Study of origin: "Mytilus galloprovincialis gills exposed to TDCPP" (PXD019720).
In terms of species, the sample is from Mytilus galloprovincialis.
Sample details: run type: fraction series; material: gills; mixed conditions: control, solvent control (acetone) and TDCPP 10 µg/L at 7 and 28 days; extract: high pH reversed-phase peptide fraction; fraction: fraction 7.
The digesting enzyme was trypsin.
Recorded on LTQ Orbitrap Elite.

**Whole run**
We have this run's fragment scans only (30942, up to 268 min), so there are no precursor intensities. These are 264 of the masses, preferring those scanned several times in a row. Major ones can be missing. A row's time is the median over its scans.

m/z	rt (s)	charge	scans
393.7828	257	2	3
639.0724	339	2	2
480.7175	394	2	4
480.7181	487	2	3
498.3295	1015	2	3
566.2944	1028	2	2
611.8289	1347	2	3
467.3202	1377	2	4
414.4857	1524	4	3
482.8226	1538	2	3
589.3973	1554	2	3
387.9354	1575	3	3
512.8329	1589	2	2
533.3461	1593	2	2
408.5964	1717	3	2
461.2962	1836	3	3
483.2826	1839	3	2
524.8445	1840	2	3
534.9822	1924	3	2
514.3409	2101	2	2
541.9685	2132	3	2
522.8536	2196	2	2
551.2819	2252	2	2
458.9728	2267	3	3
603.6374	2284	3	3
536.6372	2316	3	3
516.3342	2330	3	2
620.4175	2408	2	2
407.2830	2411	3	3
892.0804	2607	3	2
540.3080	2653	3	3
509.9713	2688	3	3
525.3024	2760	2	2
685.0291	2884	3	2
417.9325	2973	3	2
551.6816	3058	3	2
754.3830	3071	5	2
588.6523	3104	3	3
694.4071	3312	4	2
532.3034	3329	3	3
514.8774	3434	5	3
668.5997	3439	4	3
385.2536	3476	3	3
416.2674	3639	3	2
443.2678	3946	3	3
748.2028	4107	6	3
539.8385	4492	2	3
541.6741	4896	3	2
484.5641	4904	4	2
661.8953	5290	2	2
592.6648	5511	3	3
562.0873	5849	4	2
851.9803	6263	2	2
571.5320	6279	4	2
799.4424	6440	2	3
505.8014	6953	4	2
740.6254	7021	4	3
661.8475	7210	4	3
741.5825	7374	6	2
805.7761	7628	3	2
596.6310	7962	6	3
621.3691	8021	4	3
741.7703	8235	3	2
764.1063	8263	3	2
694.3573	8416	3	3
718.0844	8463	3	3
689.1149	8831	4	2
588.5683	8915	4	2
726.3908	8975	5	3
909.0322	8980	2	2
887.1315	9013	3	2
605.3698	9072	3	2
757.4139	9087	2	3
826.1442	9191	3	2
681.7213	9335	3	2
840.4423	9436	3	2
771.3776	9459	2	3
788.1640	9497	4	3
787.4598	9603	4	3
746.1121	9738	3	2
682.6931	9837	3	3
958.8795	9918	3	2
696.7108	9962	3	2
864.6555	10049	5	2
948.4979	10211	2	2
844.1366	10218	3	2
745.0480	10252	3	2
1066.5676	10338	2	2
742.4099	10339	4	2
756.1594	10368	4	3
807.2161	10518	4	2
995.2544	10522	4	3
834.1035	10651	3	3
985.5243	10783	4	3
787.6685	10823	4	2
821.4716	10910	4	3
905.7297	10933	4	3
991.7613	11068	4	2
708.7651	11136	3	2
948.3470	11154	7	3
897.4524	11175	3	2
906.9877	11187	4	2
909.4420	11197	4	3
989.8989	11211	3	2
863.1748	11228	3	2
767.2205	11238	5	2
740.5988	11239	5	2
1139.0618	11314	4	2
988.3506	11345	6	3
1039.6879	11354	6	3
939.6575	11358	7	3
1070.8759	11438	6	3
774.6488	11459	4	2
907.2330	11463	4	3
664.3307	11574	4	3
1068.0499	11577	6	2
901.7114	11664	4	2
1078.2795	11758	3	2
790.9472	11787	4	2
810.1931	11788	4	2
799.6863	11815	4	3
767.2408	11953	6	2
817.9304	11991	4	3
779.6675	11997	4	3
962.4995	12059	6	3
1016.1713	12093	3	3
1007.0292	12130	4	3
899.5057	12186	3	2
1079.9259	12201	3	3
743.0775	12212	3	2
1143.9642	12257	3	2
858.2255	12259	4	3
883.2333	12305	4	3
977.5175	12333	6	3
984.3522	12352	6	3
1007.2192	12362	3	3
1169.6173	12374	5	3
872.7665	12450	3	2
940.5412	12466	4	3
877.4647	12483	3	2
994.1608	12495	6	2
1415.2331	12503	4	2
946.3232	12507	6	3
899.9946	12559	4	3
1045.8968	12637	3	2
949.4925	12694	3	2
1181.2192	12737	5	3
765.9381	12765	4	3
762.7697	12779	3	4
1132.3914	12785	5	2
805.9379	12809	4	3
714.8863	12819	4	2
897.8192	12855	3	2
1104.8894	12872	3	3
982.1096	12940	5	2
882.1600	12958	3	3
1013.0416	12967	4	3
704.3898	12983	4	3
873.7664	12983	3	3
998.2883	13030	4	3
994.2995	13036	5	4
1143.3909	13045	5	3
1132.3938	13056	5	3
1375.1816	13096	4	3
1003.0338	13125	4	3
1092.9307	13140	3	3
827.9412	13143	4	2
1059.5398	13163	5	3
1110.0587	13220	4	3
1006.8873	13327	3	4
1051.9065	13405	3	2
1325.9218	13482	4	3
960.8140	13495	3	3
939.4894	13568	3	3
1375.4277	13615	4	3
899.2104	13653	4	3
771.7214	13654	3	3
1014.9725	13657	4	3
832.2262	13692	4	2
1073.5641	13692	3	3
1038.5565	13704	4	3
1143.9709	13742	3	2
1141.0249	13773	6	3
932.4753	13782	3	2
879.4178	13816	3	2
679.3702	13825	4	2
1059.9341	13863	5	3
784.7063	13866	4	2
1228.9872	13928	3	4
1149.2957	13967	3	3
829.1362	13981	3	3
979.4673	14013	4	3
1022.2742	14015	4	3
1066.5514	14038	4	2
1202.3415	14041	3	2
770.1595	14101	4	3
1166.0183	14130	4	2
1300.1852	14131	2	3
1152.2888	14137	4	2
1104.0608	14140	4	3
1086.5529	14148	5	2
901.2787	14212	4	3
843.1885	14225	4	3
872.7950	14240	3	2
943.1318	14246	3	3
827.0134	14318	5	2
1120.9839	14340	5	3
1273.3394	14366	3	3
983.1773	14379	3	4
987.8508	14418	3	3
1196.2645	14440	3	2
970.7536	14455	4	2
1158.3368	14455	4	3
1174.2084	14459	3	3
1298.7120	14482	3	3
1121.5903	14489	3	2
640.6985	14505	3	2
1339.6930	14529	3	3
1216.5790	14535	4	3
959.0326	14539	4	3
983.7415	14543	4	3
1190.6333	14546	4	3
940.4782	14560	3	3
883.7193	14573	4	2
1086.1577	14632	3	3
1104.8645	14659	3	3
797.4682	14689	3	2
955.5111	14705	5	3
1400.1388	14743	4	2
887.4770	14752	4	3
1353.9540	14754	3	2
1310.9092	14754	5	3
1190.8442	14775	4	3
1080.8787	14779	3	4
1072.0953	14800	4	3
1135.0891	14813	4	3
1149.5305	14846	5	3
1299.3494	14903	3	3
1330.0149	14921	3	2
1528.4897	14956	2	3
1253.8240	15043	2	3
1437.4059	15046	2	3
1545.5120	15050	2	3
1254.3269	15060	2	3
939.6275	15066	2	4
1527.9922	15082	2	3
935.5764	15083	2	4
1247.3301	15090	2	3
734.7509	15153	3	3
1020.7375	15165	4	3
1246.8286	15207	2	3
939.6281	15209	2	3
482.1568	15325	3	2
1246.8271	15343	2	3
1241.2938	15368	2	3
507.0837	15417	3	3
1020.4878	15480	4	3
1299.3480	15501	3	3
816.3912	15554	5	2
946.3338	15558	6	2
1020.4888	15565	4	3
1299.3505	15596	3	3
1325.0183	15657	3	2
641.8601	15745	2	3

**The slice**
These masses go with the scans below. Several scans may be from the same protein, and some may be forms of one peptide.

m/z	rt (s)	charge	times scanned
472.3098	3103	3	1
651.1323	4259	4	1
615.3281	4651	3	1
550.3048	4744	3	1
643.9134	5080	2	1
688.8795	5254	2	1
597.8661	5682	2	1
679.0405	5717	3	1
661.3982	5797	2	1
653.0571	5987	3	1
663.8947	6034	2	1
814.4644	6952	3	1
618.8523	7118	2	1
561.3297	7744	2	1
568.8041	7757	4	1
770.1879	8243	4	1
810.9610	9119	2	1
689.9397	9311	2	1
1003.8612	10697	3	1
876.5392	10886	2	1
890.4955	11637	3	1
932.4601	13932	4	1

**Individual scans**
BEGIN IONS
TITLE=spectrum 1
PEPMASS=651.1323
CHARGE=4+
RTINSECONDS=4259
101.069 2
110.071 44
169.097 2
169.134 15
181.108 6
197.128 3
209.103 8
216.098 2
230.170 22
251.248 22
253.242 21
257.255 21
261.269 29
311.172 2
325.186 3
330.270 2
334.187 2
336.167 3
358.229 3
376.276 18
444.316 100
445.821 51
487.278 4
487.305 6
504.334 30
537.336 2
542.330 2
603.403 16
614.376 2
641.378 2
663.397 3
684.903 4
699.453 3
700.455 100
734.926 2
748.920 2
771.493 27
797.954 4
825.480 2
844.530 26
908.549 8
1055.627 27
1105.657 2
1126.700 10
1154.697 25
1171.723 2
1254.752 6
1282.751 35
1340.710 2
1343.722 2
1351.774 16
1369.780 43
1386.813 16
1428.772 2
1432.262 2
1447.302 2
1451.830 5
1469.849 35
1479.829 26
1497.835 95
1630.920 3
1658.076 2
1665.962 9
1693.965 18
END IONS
Match: (tmt)-QEK(tmt)PNVQSQPVHAPVQK(tmt) [99%]
From: VWFA domain-containing protein (MGAL_10B045153, A0A8B6F364)
Explained peaks:
- 376.276: y1
- 504.334: y2
- 603.403: y3
- 700.455: y4
- 771.493: y5
- 908.549: y6
- 358.229: b1
- 844.530: b3
- 1055.627: b5
- 1154.697: b6
- 1282.751: b7
- 1369.780: b8
- 1497.835: b9
- 797.954: b10^2
- 1693.965: b11
- 487.305: y2-NH3
- 1351.774: b8-H2O
- 1479.829: b9-H2O
- 1126.700: a6
- 1254.752: a7
- 1469.849: a9
- 1665.962: a11
- 169.097: internal AP
- 169.134: internal PV-CO
- 181.108: internal HA-CO
- 197.128: internal PV
- 209.103: internal HA
- 216.098: internal QS
- 311.172: internal PNV
- 325.186: internal QPV
- 334.187: internal PVH
- 110.071: Imm-H
- 230.170: intact tag

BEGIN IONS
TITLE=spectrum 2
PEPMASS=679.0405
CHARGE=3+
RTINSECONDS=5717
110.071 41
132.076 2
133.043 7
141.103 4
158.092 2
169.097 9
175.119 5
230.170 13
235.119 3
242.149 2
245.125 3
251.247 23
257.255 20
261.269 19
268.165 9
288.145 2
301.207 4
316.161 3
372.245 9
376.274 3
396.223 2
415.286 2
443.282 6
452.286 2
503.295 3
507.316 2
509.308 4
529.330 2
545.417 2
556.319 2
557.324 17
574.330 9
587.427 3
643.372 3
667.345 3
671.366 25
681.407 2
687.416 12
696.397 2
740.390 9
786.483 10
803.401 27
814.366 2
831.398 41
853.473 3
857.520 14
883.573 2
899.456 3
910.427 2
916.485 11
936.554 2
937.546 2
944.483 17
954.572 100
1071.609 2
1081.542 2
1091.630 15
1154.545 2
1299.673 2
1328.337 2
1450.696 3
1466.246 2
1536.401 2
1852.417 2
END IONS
Match: (tmt)-AAANNC(cam)IHPAVIAGIASR [99%]
From: Lysozyme g (J7IHC0)
Explained peaks:
- 175.119: y1
- 503.295: y5
- 574.330: y6
- 687.416: y7
- 786.483: y8
- 857.520: y9
- 954.572: y10
- 1091.630: y11
- 301.207: b1
- 372.245: b2
- 443.282: b3
- 557.324: b4
- 671.366: b5
- 831.398: b6
- 944.483: b7
- 1081.542: b8
- 158.092: y1-NH3
- 245.125: y2-NH3
- 316.161: y3-NH3
- 556.319: y6-H2O
- 936.554: y10-H2O
- 937.546: y10-NH3
- 814.366: b6-NH3
- 415.286: a3
- 529.330: a4
- 643.372: a5
- 803.401: a6
- 916.485: a7
- 141.103: internal PA-CO
- 169.097: internal PA
- 235.119: internal HP
- 242.149: internal IAG
- 268.165: internal PAV
- 452.286: internal PAVIA
- 509.308: internal PAVIAG
- 110.071: Imm-H
- 133.043: Imm-C(cam)
- 230.170: intact tag
Probable co-eluting peptide: (tmt)-K(tmt)PQAPFDQC(cam)MK(tmt)/3 at m/z 679.71, with y1 376.274, y2 507.316, y3 667.345, b4 883.573, y5 910.427, y10 1450.696

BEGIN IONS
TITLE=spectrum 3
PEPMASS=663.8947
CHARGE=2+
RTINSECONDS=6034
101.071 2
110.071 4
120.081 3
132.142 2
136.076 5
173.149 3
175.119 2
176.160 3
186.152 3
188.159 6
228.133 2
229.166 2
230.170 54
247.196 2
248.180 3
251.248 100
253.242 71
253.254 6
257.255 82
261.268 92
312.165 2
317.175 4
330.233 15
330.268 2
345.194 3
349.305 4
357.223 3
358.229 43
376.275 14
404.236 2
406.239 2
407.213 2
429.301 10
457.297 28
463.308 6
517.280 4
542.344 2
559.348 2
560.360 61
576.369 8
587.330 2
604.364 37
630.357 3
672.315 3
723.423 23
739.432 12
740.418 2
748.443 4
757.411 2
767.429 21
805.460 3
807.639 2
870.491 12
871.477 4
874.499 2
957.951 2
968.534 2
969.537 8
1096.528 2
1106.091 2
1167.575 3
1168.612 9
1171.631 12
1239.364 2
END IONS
Match: (tmt)-QVFYPSK(tmt) [99%]
From: Prolyl endopeptidase (MGAL_10B066831, A0A8B6BMG3)
Explained peaks:
- 376.275: y1
- 463.308: y2
- 560.360: y3
- 723.423: y4
- 870.491: y5
- 358.229: b1
- 457.297: b2
- 604.364: b3
- 767.429: b4
- 542.344: y3-H2O
- 330.233: a1
- 429.301: a2
- 576.369: a3
- 739.432: a4
- 101.071: Imm-Q
- 120.081: Imm-F
- 136.076: Imm-Y
- 230.170: intact tag

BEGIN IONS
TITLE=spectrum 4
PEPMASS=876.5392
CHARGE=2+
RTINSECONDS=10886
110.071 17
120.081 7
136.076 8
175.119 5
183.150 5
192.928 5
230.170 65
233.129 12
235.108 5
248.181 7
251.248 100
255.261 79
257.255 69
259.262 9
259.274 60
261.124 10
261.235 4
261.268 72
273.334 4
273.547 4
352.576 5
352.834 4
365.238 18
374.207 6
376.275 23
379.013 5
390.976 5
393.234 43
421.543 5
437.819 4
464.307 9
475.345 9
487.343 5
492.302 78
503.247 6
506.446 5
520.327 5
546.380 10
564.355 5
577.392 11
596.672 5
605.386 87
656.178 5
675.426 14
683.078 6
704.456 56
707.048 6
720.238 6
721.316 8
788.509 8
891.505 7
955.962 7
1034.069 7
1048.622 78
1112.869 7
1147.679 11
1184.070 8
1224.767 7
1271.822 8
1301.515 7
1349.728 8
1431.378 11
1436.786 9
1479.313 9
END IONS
Match: (tmt)-YVLVPYIEAVK(tmt) [99%]
From: Lysozyme g (J7IHC0)
Explained peaks:
- 376.275: y1
- 475.345: y2
- 546.380: y3
- 675.426: y4
- 788.509: y5
- 1048.622: y7
- 393.234: b1
- 492.302: b2
- 605.386: b3
- 704.456: b4
- 365.238: a1
- 464.307: a2
- 577.392: a3
- 374.207: internal PYI
- 503.247: internal PYIE
- 136.076: Imm-Y
- 230.170: intact tag

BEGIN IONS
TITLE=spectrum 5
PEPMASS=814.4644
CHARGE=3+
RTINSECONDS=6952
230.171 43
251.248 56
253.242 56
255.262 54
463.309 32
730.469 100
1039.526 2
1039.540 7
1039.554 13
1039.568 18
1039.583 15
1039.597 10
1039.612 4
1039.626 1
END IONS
Match: (tmt)-RAPSVPSDLSSVGQTPGLSK(tmt) [60%]
From: Dynactin subunit 1 (MGAL_10B038610, A0A8B6H2H4), if the peptide is right
Explained peaks:
- 463.309: y2
- 730.469: y5
- 1039.568: b8
- 230.171: intact tag

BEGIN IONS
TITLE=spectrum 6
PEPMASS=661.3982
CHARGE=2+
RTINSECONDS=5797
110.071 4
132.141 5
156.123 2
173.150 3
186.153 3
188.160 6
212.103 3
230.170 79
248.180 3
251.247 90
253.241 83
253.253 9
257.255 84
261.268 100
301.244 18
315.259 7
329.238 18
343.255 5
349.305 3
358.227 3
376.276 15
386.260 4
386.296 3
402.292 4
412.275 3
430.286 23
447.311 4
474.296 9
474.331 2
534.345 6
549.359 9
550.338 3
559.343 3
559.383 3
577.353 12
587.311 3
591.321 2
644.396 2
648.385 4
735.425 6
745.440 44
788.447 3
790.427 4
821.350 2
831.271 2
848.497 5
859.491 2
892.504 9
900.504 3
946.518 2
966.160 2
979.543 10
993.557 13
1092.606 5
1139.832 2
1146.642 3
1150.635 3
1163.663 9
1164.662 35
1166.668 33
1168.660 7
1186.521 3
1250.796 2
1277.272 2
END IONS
Match: (tmt)-VTFPNSAK(tmt) [99%]
From: DUF4200 domain-containing protein (MGAL_10B056107, A0A8B6DZX5)
Explained peaks:
- 376.276: y1
- 447.311: y2
- 534.345: y3
- 648.385: y4
- 745.440: y5
- 892.504: y6
- 993.557: y7
- 329.238: b1
- 430.286: b2
- 577.353: b3
- 788.447: b5
- 946.518: b7
- 412.275: b2-H2O
- 559.343: b3-H2O
- 301.244: a1
- 402.292: a2
- 549.359: a3
- 230.170: intact tag

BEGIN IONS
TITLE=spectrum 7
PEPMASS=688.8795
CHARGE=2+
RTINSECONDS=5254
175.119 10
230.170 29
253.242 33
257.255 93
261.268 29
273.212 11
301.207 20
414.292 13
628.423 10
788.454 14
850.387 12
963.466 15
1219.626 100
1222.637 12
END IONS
Match: (tmt)-AILTC(cam)VSNNR [99%]
From: Uncharacterized protein (MGAL_10B077499, A0A8B6ESJ7)
Explained peaks:
- 175.119: y1
- 850.387: y7
- 963.466: y8
- 301.207: b1
- 414.292: b2
- 628.423: b4
- 788.454: b5
- 273.212: a1
- 230.170: intact tag

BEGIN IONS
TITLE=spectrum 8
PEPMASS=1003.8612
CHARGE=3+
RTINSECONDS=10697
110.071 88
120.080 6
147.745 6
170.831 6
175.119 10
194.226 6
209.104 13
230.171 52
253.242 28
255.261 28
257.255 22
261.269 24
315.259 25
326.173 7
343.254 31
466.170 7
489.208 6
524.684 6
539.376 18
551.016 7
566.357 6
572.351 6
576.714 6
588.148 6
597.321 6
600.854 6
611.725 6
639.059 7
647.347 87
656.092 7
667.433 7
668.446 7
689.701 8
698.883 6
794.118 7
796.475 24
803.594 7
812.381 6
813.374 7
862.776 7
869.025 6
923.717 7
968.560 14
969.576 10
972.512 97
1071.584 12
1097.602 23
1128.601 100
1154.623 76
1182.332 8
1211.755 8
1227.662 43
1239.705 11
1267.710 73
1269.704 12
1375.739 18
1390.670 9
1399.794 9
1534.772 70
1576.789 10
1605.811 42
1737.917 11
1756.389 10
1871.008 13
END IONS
Match: (tmt)-LPVQETAEGLHAC(cam)FVGVPLDIGTSNR [99%]
From: Agmatinase (MGAL_10B027485, A0A8B6CMS6)
Explained peaks:
- 175.119: y1
- 647.347: y6
- 972.512: y9
- 1071.584: y10
- 1128.601: y11
- 1227.662: y12
- 1534.772: y14
- 1605.811: y15
- 343.254: b1
- 539.376: b3
- 667.433: b4
- 796.475: b5
- 968.560: b7
- 1097.602: b8
- 1154.623: b9
- 1267.710: b10
- 315.259: a1
- 209.104: internal HA
- 326.173: internal PLD
- 597.321: internal PLDIGT
- 110.071: Imm-H
- 120.080: Imm-F
- 230.171: intact tag

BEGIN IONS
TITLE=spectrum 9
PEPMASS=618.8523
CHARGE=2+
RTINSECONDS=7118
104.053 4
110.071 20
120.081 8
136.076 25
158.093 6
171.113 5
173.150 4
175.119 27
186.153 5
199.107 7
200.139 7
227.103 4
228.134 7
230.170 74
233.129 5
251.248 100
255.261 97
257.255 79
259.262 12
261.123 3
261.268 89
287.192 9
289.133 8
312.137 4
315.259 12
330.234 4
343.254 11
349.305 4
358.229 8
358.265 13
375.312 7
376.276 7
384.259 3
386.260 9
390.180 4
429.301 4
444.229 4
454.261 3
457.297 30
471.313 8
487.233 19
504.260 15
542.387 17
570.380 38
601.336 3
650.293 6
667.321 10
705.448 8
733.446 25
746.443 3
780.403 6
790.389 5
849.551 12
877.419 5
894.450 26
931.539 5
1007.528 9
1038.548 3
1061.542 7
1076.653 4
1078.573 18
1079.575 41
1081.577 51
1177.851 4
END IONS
Match: (tmt)-INIYPTMR [99%]
From: Thioredoxin domain-containing protein (MGAL_10B068796, A0A8B6HM16)
Explained peaks:
- 175.119: y1
- 504.260: y4
- 667.321: y5
- 780.403: y6
- 894.450: y7
- 343.254: b1
- 457.297: b2
- 570.380: b3
- 733.446: b4
- 931.539: b6
- 158.093: y1-NH3
- 289.133: y2-NH3
- 390.180: y3-NH3
- 487.233: y4-NH3
- 650.293: y5-NH3
- 877.419: y7-NH3
- 315.259: a1
- 429.301: a2
- 542.387: a3
- 705.448: a4
- 104.053: Imm-M
- 136.076: Imm-Y
- 230.170: intact tag

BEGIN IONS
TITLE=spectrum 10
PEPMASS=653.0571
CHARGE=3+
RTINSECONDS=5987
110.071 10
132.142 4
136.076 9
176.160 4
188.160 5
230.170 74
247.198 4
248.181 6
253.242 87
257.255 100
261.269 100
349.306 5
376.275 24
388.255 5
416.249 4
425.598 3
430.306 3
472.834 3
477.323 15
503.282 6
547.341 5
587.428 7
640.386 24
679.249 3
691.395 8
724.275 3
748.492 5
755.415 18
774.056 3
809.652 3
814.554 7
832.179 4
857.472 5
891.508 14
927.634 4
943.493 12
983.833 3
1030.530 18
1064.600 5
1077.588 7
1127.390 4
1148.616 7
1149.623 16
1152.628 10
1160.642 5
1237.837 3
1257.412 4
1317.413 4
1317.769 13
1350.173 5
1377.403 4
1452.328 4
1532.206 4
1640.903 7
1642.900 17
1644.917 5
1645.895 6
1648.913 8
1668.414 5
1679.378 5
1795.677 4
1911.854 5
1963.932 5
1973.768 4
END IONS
Match: (tmt)-K(tmt)LNLSSTDYTK(tmt) [99%]
From: BSD domain-containing protein (MGAL_10B048816, A0A8B6GL98)
Explained peaks:
- 376.275: y1
- 477.323: y2
- 640.386: y3
- 755.415: y4
- 943.493: y6
- 1030.530: y7
- 587.428: b1
- 814.554: b3
- 927.634: b4
- 1317.769: b8
- 136.076: Imm-Y
- 230.170: intact tag

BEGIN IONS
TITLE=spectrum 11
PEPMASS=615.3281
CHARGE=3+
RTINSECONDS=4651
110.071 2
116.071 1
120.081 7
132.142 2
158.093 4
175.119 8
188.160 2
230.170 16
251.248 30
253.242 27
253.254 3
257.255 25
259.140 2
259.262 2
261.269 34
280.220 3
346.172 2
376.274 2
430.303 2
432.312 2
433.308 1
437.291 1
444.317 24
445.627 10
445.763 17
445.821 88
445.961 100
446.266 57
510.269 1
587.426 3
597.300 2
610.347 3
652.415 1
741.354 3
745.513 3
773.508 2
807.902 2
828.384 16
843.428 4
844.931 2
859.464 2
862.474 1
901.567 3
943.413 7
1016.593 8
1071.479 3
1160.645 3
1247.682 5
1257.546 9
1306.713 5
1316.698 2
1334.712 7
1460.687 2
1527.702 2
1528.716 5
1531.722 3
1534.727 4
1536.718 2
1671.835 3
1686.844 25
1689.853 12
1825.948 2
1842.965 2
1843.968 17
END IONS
Match: (tmt)-K(tmt)WQDSGSSFSTR [90%]
From: Speriolin C-terminal domain-containing protein (MGAL_10B009954, A0A8B6BFZ5)
Explained peaks:
- 175.119: y1
- 510.269: y4
- 597.300: y5
- 741.354: y7
- 828.384: y8
- 943.413: y9
- 1071.479: y10
- 1257.546: y11
- 587.426: b1
- 773.508: b2
- 901.567: b3
- 1016.593: b4
- 1160.645: b6
- 1247.682: b7
- 1334.712: b8
- 158.093: y1-NH3
- 259.140: y2-NH3
- 346.172: y3-NH3
- 1316.698: b8-H2O
- 745.513: a2
- 1306.713: a8
- 1843.968: precursor
- 120.081: Imm-F
- 230.170: intact tag

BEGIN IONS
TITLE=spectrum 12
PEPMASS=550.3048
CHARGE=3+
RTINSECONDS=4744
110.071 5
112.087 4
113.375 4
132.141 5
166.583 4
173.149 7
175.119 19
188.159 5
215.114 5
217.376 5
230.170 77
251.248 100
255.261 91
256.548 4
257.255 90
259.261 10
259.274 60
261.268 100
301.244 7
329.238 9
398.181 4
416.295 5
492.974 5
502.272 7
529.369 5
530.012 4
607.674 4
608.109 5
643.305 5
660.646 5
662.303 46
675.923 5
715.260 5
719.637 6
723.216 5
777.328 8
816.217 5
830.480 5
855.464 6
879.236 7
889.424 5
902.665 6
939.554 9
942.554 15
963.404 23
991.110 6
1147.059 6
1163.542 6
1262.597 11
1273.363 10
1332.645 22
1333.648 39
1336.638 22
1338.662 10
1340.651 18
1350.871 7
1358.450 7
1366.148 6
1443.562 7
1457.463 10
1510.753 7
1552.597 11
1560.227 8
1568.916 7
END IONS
Match: (tmt)-VK(tmt)WDC(cam)GNVGR [90%]
From: VWFA domain-containing protein (MGAL_10B045153, A0A8B6F364)
Explained peaks:
- 175.119: y1
- 502.272: y5
- 662.303: y6
- 777.328: y7
- 963.404: y8
- 329.238: b1
- 215.114: y2-NH3
- 301.244: a1
- 112.087: Imm-R-NH3
- 230.170: intact tag

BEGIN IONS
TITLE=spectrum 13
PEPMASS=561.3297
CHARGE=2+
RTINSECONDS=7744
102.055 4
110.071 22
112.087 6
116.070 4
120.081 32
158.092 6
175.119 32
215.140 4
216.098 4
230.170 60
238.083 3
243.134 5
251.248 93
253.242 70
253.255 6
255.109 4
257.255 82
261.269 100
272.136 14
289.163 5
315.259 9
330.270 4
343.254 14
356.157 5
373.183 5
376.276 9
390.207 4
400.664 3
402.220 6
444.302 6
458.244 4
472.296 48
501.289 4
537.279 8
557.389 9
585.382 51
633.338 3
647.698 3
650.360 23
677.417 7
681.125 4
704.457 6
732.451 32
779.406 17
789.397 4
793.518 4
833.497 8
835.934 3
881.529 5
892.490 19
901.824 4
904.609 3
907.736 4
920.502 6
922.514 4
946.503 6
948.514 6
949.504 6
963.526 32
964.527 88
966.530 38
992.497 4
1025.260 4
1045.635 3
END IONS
Match: (tmt)-LELFTNR [99%]
From: Cohesin complex subunit SA-1/2 (MGAL_10B055876, A0A8B6F8G9)
Explained peaks:
- 175.119: y1
- 289.163: y2
- 390.207: y3
- 537.279: y4
- 650.360: y5
- 779.406: y6
- 343.254: b1
- 472.296: b2
- 585.382: b3
- 732.451: b4
- 833.497: b5
- 158.092: y1-NH3
- 272.136: y2-NH3
- 373.183: y3-NH3
- 633.338: y5-NH3
- 315.259: a1
- 444.302: a2
- 557.389: a3
- 704.457: a4
- 102.055: Imm-E
- 112.087: Imm-R-NH3
- 120.081: Imm-F
- 230.170: intact tag

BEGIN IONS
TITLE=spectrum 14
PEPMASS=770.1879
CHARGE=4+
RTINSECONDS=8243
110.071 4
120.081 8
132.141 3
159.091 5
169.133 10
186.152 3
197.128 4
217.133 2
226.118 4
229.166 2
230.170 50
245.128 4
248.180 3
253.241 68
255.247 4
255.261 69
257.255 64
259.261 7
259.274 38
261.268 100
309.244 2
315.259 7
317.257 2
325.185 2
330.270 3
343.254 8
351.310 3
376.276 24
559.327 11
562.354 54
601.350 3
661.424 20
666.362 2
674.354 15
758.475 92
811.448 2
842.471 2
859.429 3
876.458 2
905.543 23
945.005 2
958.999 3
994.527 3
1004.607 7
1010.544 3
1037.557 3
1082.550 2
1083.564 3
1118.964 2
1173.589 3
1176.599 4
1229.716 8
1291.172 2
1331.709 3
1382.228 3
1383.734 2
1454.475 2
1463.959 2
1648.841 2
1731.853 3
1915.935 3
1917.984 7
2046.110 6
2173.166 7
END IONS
Match: (tmt)-ITDDANK(tmt)DK(tmt)C(cam)PQVFPVWK(tmt) [99%]
From: Solute carrier family 44 (Choline transporter-like protein), member 1 (MGAL_10B025037, A0A8B6HK85)
Explained peaks:
- 376.276: y1
- 562.354: y2
- 661.424: y3
- 758.475: y4
- 905.543: y5
- 1004.607: y6
- 1229.716: y8
- 343.254: b1
- 559.327: b3
- 674.354: b4
- 859.429: b6
- 1331.709: b8
- 666.362: b8^2
- 1037.557: b12^2
- 2173.166: b13
- 315.259: a1
- 325.185: internal PQV
- 120.081: Imm-F
- 159.091: Imm-W
- 230.170: intact tag

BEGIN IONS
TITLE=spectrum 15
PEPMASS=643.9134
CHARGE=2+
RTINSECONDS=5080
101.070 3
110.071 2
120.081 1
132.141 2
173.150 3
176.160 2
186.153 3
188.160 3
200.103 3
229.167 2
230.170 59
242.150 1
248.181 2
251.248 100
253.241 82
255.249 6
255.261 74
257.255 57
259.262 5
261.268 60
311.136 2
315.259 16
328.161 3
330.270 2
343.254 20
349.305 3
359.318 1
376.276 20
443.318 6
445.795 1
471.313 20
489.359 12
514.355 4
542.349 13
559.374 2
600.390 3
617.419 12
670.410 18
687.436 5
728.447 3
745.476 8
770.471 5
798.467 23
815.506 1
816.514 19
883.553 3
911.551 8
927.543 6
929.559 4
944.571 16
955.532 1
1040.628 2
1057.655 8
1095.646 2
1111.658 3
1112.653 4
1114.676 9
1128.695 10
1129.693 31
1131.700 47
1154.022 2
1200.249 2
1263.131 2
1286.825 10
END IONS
Match: (tmt)-LQAQQLK(tmt) [90%]; else (tmt)-LQAQQIK(tmt) [10%]
These differ only by I and L, which have the same mass.
From: ATP synthase F1 subunit epsilon (MGAL_10B018204, A0A8B6EGJ2)
Explained peaks for the leading candidate:
- 376.276: y1
- 489.359: y2
- 617.419: y3
- 745.476: y4
- 816.514: y5
- 944.571: y6
- 343.254: b1
- 471.313: b2
- 542.349: b3
- 670.410: b4
- 798.467: b5
- 911.551: b6
- 600.390: y3-NH3
- 728.447: y4-NH3
- 927.543: y6-NH3
- 315.259: a1
- 443.318: a2
- 514.355: a3
- 770.471: a5
- 883.553: a6
- 1286.825: precursor
- 328.161: internal QAQ
- 101.070: Imm-Q
- 230.170: intact tag

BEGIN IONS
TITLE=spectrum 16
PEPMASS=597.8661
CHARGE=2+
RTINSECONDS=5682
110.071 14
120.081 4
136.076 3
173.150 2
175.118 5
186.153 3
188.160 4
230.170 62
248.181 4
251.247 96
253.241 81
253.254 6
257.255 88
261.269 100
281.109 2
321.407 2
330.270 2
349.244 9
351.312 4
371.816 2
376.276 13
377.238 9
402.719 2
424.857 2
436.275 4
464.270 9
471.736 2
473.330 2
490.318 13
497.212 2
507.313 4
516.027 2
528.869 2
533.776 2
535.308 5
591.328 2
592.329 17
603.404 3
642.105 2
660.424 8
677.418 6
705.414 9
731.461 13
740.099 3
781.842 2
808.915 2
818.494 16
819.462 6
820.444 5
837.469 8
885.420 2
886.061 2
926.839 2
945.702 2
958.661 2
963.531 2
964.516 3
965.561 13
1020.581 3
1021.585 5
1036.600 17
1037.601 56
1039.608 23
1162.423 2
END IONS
Match: (tmt)-FSAGINK(tmt) [99%]
From: Aspartate--tRNA ligase, cytoplasmic (MGAL_10B051379, A0A8B6CBE7)
Explained peaks:
- 376.276: y1
- 490.318: y2
- 603.404: y3
- 660.424: y4
- 731.461: y5
- 818.494: y6
- 377.238: b1
- 464.270: b2
- 535.308: b3
- 592.329: b4
- 705.414: b5
- 819.462: b6
- 349.244: a1
- 436.275: a2
- 507.313: a3
- 677.418: a5
- 120.081: Imm-F
- 230.170: intact tag

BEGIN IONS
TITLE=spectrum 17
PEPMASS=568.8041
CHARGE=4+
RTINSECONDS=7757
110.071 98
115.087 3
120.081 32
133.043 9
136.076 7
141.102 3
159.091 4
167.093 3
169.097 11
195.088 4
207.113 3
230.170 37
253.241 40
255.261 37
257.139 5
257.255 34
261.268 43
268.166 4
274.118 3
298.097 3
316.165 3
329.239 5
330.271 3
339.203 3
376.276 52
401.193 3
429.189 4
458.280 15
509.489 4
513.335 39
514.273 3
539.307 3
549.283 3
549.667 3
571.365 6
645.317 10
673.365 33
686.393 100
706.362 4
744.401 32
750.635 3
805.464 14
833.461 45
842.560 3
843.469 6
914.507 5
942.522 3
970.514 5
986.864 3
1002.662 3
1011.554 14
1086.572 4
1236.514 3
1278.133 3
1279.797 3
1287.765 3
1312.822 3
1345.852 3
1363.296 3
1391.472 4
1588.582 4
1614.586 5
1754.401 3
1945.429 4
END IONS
Match: (tmt)-VELDFHGSFPAVAC(cam)HK(tmt) [99%]
From: Thioredoxin domain-containing protein (MGAL_10B068796, A0A8B6HM16)
Explained peaks:
- 376.276: y1
- 513.335: y2
- 673.365: y3
- 744.401: y4
- 843.469: y5
- 914.507: y6
- 1011.554: y7
- 329.239: b1
- 458.280: b2
- 571.365: b3
- 686.393: b4
- 833.461: b5
- 970.514: b6
- 514.273: b7^2
- 706.362: b11-H2O^2
- 805.464: a5
- 942.522: a6
- 141.102: internal PA-CO
- 167.093: internal HG-CO
- 169.097: internal PA
- 195.088: internal HG
- 268.166: internal PAV
- 298.097: internal C(cam)H
- 316.165: internal FPA
- 339.203: internal PAVA
- 429.189: internal FHGS
- 110.071: Imm-H
- 120.081: Imm-F
- 133.043: Imm-C(cam)
- 230.170: intact tag

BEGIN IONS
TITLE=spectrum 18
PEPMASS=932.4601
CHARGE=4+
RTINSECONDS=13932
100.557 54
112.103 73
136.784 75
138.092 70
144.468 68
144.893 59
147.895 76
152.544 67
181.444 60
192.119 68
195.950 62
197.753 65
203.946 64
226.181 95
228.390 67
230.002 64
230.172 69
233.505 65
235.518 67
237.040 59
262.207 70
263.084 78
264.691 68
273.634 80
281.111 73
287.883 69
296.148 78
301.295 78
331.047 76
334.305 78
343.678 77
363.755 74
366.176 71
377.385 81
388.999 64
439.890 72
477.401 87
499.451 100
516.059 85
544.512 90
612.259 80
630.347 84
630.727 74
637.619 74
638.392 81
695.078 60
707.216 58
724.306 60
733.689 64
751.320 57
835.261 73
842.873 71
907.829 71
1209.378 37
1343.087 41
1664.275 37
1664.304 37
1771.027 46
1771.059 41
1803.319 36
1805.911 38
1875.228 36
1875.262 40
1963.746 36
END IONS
Match: unassigned

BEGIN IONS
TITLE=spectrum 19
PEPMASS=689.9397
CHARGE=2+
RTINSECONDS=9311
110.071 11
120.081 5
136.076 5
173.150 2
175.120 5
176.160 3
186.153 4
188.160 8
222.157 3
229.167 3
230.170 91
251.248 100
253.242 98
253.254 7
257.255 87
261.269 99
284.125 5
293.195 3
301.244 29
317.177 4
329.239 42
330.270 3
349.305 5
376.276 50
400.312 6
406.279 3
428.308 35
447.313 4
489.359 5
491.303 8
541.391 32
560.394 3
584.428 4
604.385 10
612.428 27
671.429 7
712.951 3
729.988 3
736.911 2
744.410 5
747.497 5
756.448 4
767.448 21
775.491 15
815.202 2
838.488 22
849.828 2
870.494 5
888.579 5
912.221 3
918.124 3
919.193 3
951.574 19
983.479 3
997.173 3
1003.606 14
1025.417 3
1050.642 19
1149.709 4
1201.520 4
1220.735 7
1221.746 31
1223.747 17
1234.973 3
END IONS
Match: (tmt)-VVLAYLDK(tmt) [99%]
From: Cohesin complex subunit SA-1/2 (MGAL_10B055876, A0A8B6F8G9)
Explained peaks:
- 376.276: y1
- 491.303: y2
- 604.385: y3
- 767.448: y4
- 838.488: y5
- 951.574: y6
- 1050.642: y7
- 329.239: b1
- 428.308: b2
- 541.391: b3
- 612.428: b4
- 775.491: b5
- 888.579: b6
- 1003.606: b7
- 301.244: a1
- 400.312: a2
- 747.497: a5
- 136.076: Imm-Y
- 230.170: intact tag

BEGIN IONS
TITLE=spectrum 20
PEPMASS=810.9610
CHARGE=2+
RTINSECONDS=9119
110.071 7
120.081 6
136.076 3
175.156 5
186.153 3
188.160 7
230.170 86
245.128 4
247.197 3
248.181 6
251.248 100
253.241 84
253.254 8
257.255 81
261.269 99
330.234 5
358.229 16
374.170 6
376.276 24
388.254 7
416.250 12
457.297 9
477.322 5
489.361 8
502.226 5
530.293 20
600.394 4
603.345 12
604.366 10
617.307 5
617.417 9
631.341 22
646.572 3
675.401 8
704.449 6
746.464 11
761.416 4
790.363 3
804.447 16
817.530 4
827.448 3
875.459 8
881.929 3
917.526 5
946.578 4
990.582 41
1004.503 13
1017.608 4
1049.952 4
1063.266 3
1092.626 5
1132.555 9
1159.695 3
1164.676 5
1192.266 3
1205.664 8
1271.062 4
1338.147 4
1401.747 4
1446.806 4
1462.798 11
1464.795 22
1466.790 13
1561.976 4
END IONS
Match: (tmt)-WNTPFEQLK(tmt) [99%]
From: mitogen-activated protein kinase kinase (MGAL_10B034566, A0A0C5PIY5)
Explained peaks:
- 376.276: y1
- 489.361: y2
- 617.417: y3
- 746.464: y4
- 990.582: y6
- 1205.664: y8
- 603.345: y8^2
- 416.250: b1
- 530.293: b2
- 631.341: b3
- 875.459: b5
- 1004.503: b6
- 1132.555: b7
- 600.394: y3-NH3
- 388.254: a1
- 374.170: internal PFE
- 120.081: Imm-F
- 230.170: intact tag

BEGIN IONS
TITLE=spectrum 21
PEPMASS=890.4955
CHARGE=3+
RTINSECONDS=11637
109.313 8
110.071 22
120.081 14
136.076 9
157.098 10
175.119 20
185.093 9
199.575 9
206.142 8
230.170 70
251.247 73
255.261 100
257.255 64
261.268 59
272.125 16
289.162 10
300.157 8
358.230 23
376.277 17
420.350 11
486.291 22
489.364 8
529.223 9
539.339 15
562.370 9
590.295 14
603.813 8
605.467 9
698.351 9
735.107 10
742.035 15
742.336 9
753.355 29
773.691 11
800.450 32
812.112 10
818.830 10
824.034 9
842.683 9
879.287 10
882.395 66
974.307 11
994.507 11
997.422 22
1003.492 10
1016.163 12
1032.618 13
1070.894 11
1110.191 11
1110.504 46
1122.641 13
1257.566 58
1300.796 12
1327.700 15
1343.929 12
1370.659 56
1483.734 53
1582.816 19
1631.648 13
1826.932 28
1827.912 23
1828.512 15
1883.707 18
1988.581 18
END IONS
Match: (tmt)-QQK(tmt)PFVILFLDEYQESAR [99%]
From: Thioredoxin domain-containing protein (MGAL_10B068796, A0A8B6HM16)
Explained peaks:
- 175.119: y1
- 590.295: y5
- 753.355: y6
- 882.395: y7
- 997.422: y8
- 1110.504: y9
- 1257.566: y10
- 1370.659: y11
- 1483.734: y12
- 1582.816: y13
- 1826.932: y15
- 358.230: b1
- 486.291: b2
- 120.081: Imm-F
- 136.076: Imm-Y
- 230.170: intact tag

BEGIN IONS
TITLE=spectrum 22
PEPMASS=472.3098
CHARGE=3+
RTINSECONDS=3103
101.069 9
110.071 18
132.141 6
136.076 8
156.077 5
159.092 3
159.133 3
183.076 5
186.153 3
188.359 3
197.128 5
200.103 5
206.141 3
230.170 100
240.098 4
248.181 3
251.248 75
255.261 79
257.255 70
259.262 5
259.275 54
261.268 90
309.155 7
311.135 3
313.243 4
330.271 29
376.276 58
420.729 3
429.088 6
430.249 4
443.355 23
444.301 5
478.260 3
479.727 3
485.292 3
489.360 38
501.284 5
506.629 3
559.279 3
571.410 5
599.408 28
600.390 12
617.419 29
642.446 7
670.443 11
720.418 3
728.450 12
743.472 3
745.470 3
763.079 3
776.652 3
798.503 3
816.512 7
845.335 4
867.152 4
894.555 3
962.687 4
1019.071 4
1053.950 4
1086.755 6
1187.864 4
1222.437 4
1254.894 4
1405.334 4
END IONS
Compared with scan 15, this peptide measures about 128.10 Da heavier. The peaks in common include scan 15's y1, y2, y3, y4 and y5. Moved by the same mass: that scan's b2 to 599.408 (b3 here), b3 to 670.443 (b4 here), b4 to 798.503 (b5 here).
Match: K(tmt)LQAQQLK(tmt) [70%]; else (tmt)-KLQAQQLK(tmt) [20%]
Positional isomers that this scan does not fully resolve.
From: ATP synthase F1 subunit epsilon (MGAL_10B018204, A0A8B6EGJ2)
Explained peaks for the leading candidate:
- 376.276: y1
- 489.360: y2
- 617.419: y3
- 745.470: y4
- 816.512: y5
- 599.408: b3
- 670.443: b4
- 798.503: b5
- 600.390: y3-NH3
- 728.450: y4-NH3
- 330.271: a1
- 443.355: a2
- 571.410: a3
- 642.446: a4
- 101.069: Imm-Q
- 230.170: intact tag

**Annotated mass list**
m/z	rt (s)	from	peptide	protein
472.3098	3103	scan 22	K(tmt)LQAQQLK(tmt) (site uncertain)	ATP synthase F1 subunit epsilon (A0A8B6EGJ2)
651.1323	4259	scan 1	(tmt)-QEK(tmt)PNVQSQPVHAPVQK(tmt)	VWFA domain-containing protein (A0A8B6F364)
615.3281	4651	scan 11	(tmt)-K(tmt)WQDSGSSFSTR	Speriolin C-terminal domain-containing protein (A0A8B6BFZ5)
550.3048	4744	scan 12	(tmt)-VK(tmt)WDC(cam)GNVGR	VWFA domain-containing protein (A0A8B6F364)
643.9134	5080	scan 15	(tmt)-LQAQQLK(tmt)	ATP synthase F1 subunit epsilon (A0A8B6EGJ2)
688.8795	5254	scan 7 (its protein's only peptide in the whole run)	(tmt)-AILTC(cam)VSNNR	Uncharacterized protein (A0A8B6ESJ7) (rests on one peptide)
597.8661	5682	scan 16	(tmt)-FSAGINK(tmt)	Aspartate--tRNA ligase, cytoplasmic (A0A8B6CBE7)
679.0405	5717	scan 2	(tmt)-AAANNC(cam)IHPAVIAGIASR	Lysozyme g (J7IHC0)
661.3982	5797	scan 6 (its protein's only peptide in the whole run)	(tmt)-VTFPNSAK(tmt)	DUF4200 domain-containing protein (A0A8B6DZX5) (rests on one peptide)
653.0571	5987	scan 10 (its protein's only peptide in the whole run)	(tmt)-K(tmt)LNLSSTDYTK(tmt)	BSD domain-containing protein (A0A8B6GL98) (rests on one peptide)
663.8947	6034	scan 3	(tmt)-QVFYPSK(tmt)	Prolyl endopeptidase (A0A8B6BMG3)
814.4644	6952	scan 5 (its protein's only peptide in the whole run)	(tmt)-RAPSVPSDLSSVGQTPGLSK(tmt) (uncertain)	Dynactin subunit 1 (A0A8B6H2H4), if the peptide is right (rests on one peptide)
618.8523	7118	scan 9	(tmt)-INIYPTMR	Thioredoxin domain-containing protein (A0A8B6HM16)
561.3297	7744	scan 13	(tmt)-LELFTNR	Cohesin complex subunit SA-1/2 (A0A8B6F8G9)
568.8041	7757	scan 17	(tmt)-VELDFHGSFPAVAC(cam)HK(tmt)	Thioredoxin domain-containing protein (A0A8B6HM16)
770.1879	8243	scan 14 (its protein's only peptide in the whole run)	(tmt)-ITDDANK(tmt)DK(tmt)C(cam)PQVFPVWK(tmt)	Solute carrier family 44 (Choline transporter-like protein), member 1 (A0A8B6HK85) (rests on one peptide)
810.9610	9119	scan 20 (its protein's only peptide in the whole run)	(tmt)-WNTPFEQLK(tmt)	mitogen-activated protein kinase kinase (A0A0C5PIY5) (rests on one peptide)
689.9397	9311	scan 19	(tmt)-VVLAYLDK(tmt)	Cohesin complex subunit SA-1/2 (A0A8B6F8G9)
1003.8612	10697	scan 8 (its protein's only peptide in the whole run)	(tmt)-LPVQETAEGLHAC(cam)FVGVPLDIGTSNR	Agmatinase (A0A8B6CMS6) (rests on one peptide)
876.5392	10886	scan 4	(tmt)-YVLVPYIEAVK(tmt)	Lysozyme g (J7IHC0)
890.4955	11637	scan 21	(tmt)-QQK(tmt)PFVILFLDEYQESAR	Thioredoxin domain-containing protein (A0A8B6HM16)
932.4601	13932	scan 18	unlabelled	-

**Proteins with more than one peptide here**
- Scans 1 and 12: 2 peptides of VWFA domain-containing protein (MGAL_10B045153, A0A8B6F364). These scans cover residues 308-324 and 757-766 of its 874 residues.
- Scans 2 and 4: 2 peptides of Lysozyme g (J7IHC0). These scans cover residues 64-81 and 138-148 of its 206 residues.
- Scans 9, 17 and 21: 3 peptides of Thioredoxin domain-containing protein (MGAL_10B068796, A0A8B6HM16). These scans cover residues 326-341, 508-515 and 675-692 of its 918 residues.
- Scans 13 and 19: 2 peptides of Cohesin complex subunit SA-1/2 (MGAL_10B055876, A0A8B6F8G9). These scans cover residues 374-380 and 1017-1024 of its 1227 residues.
- Scans 15 and 22: 2 peptides of ATP synthase F1 subunit epsilon (MGAL_10B018204, A0A8B6EGJ2). These scans cover residues 40-47 of its 95 residues.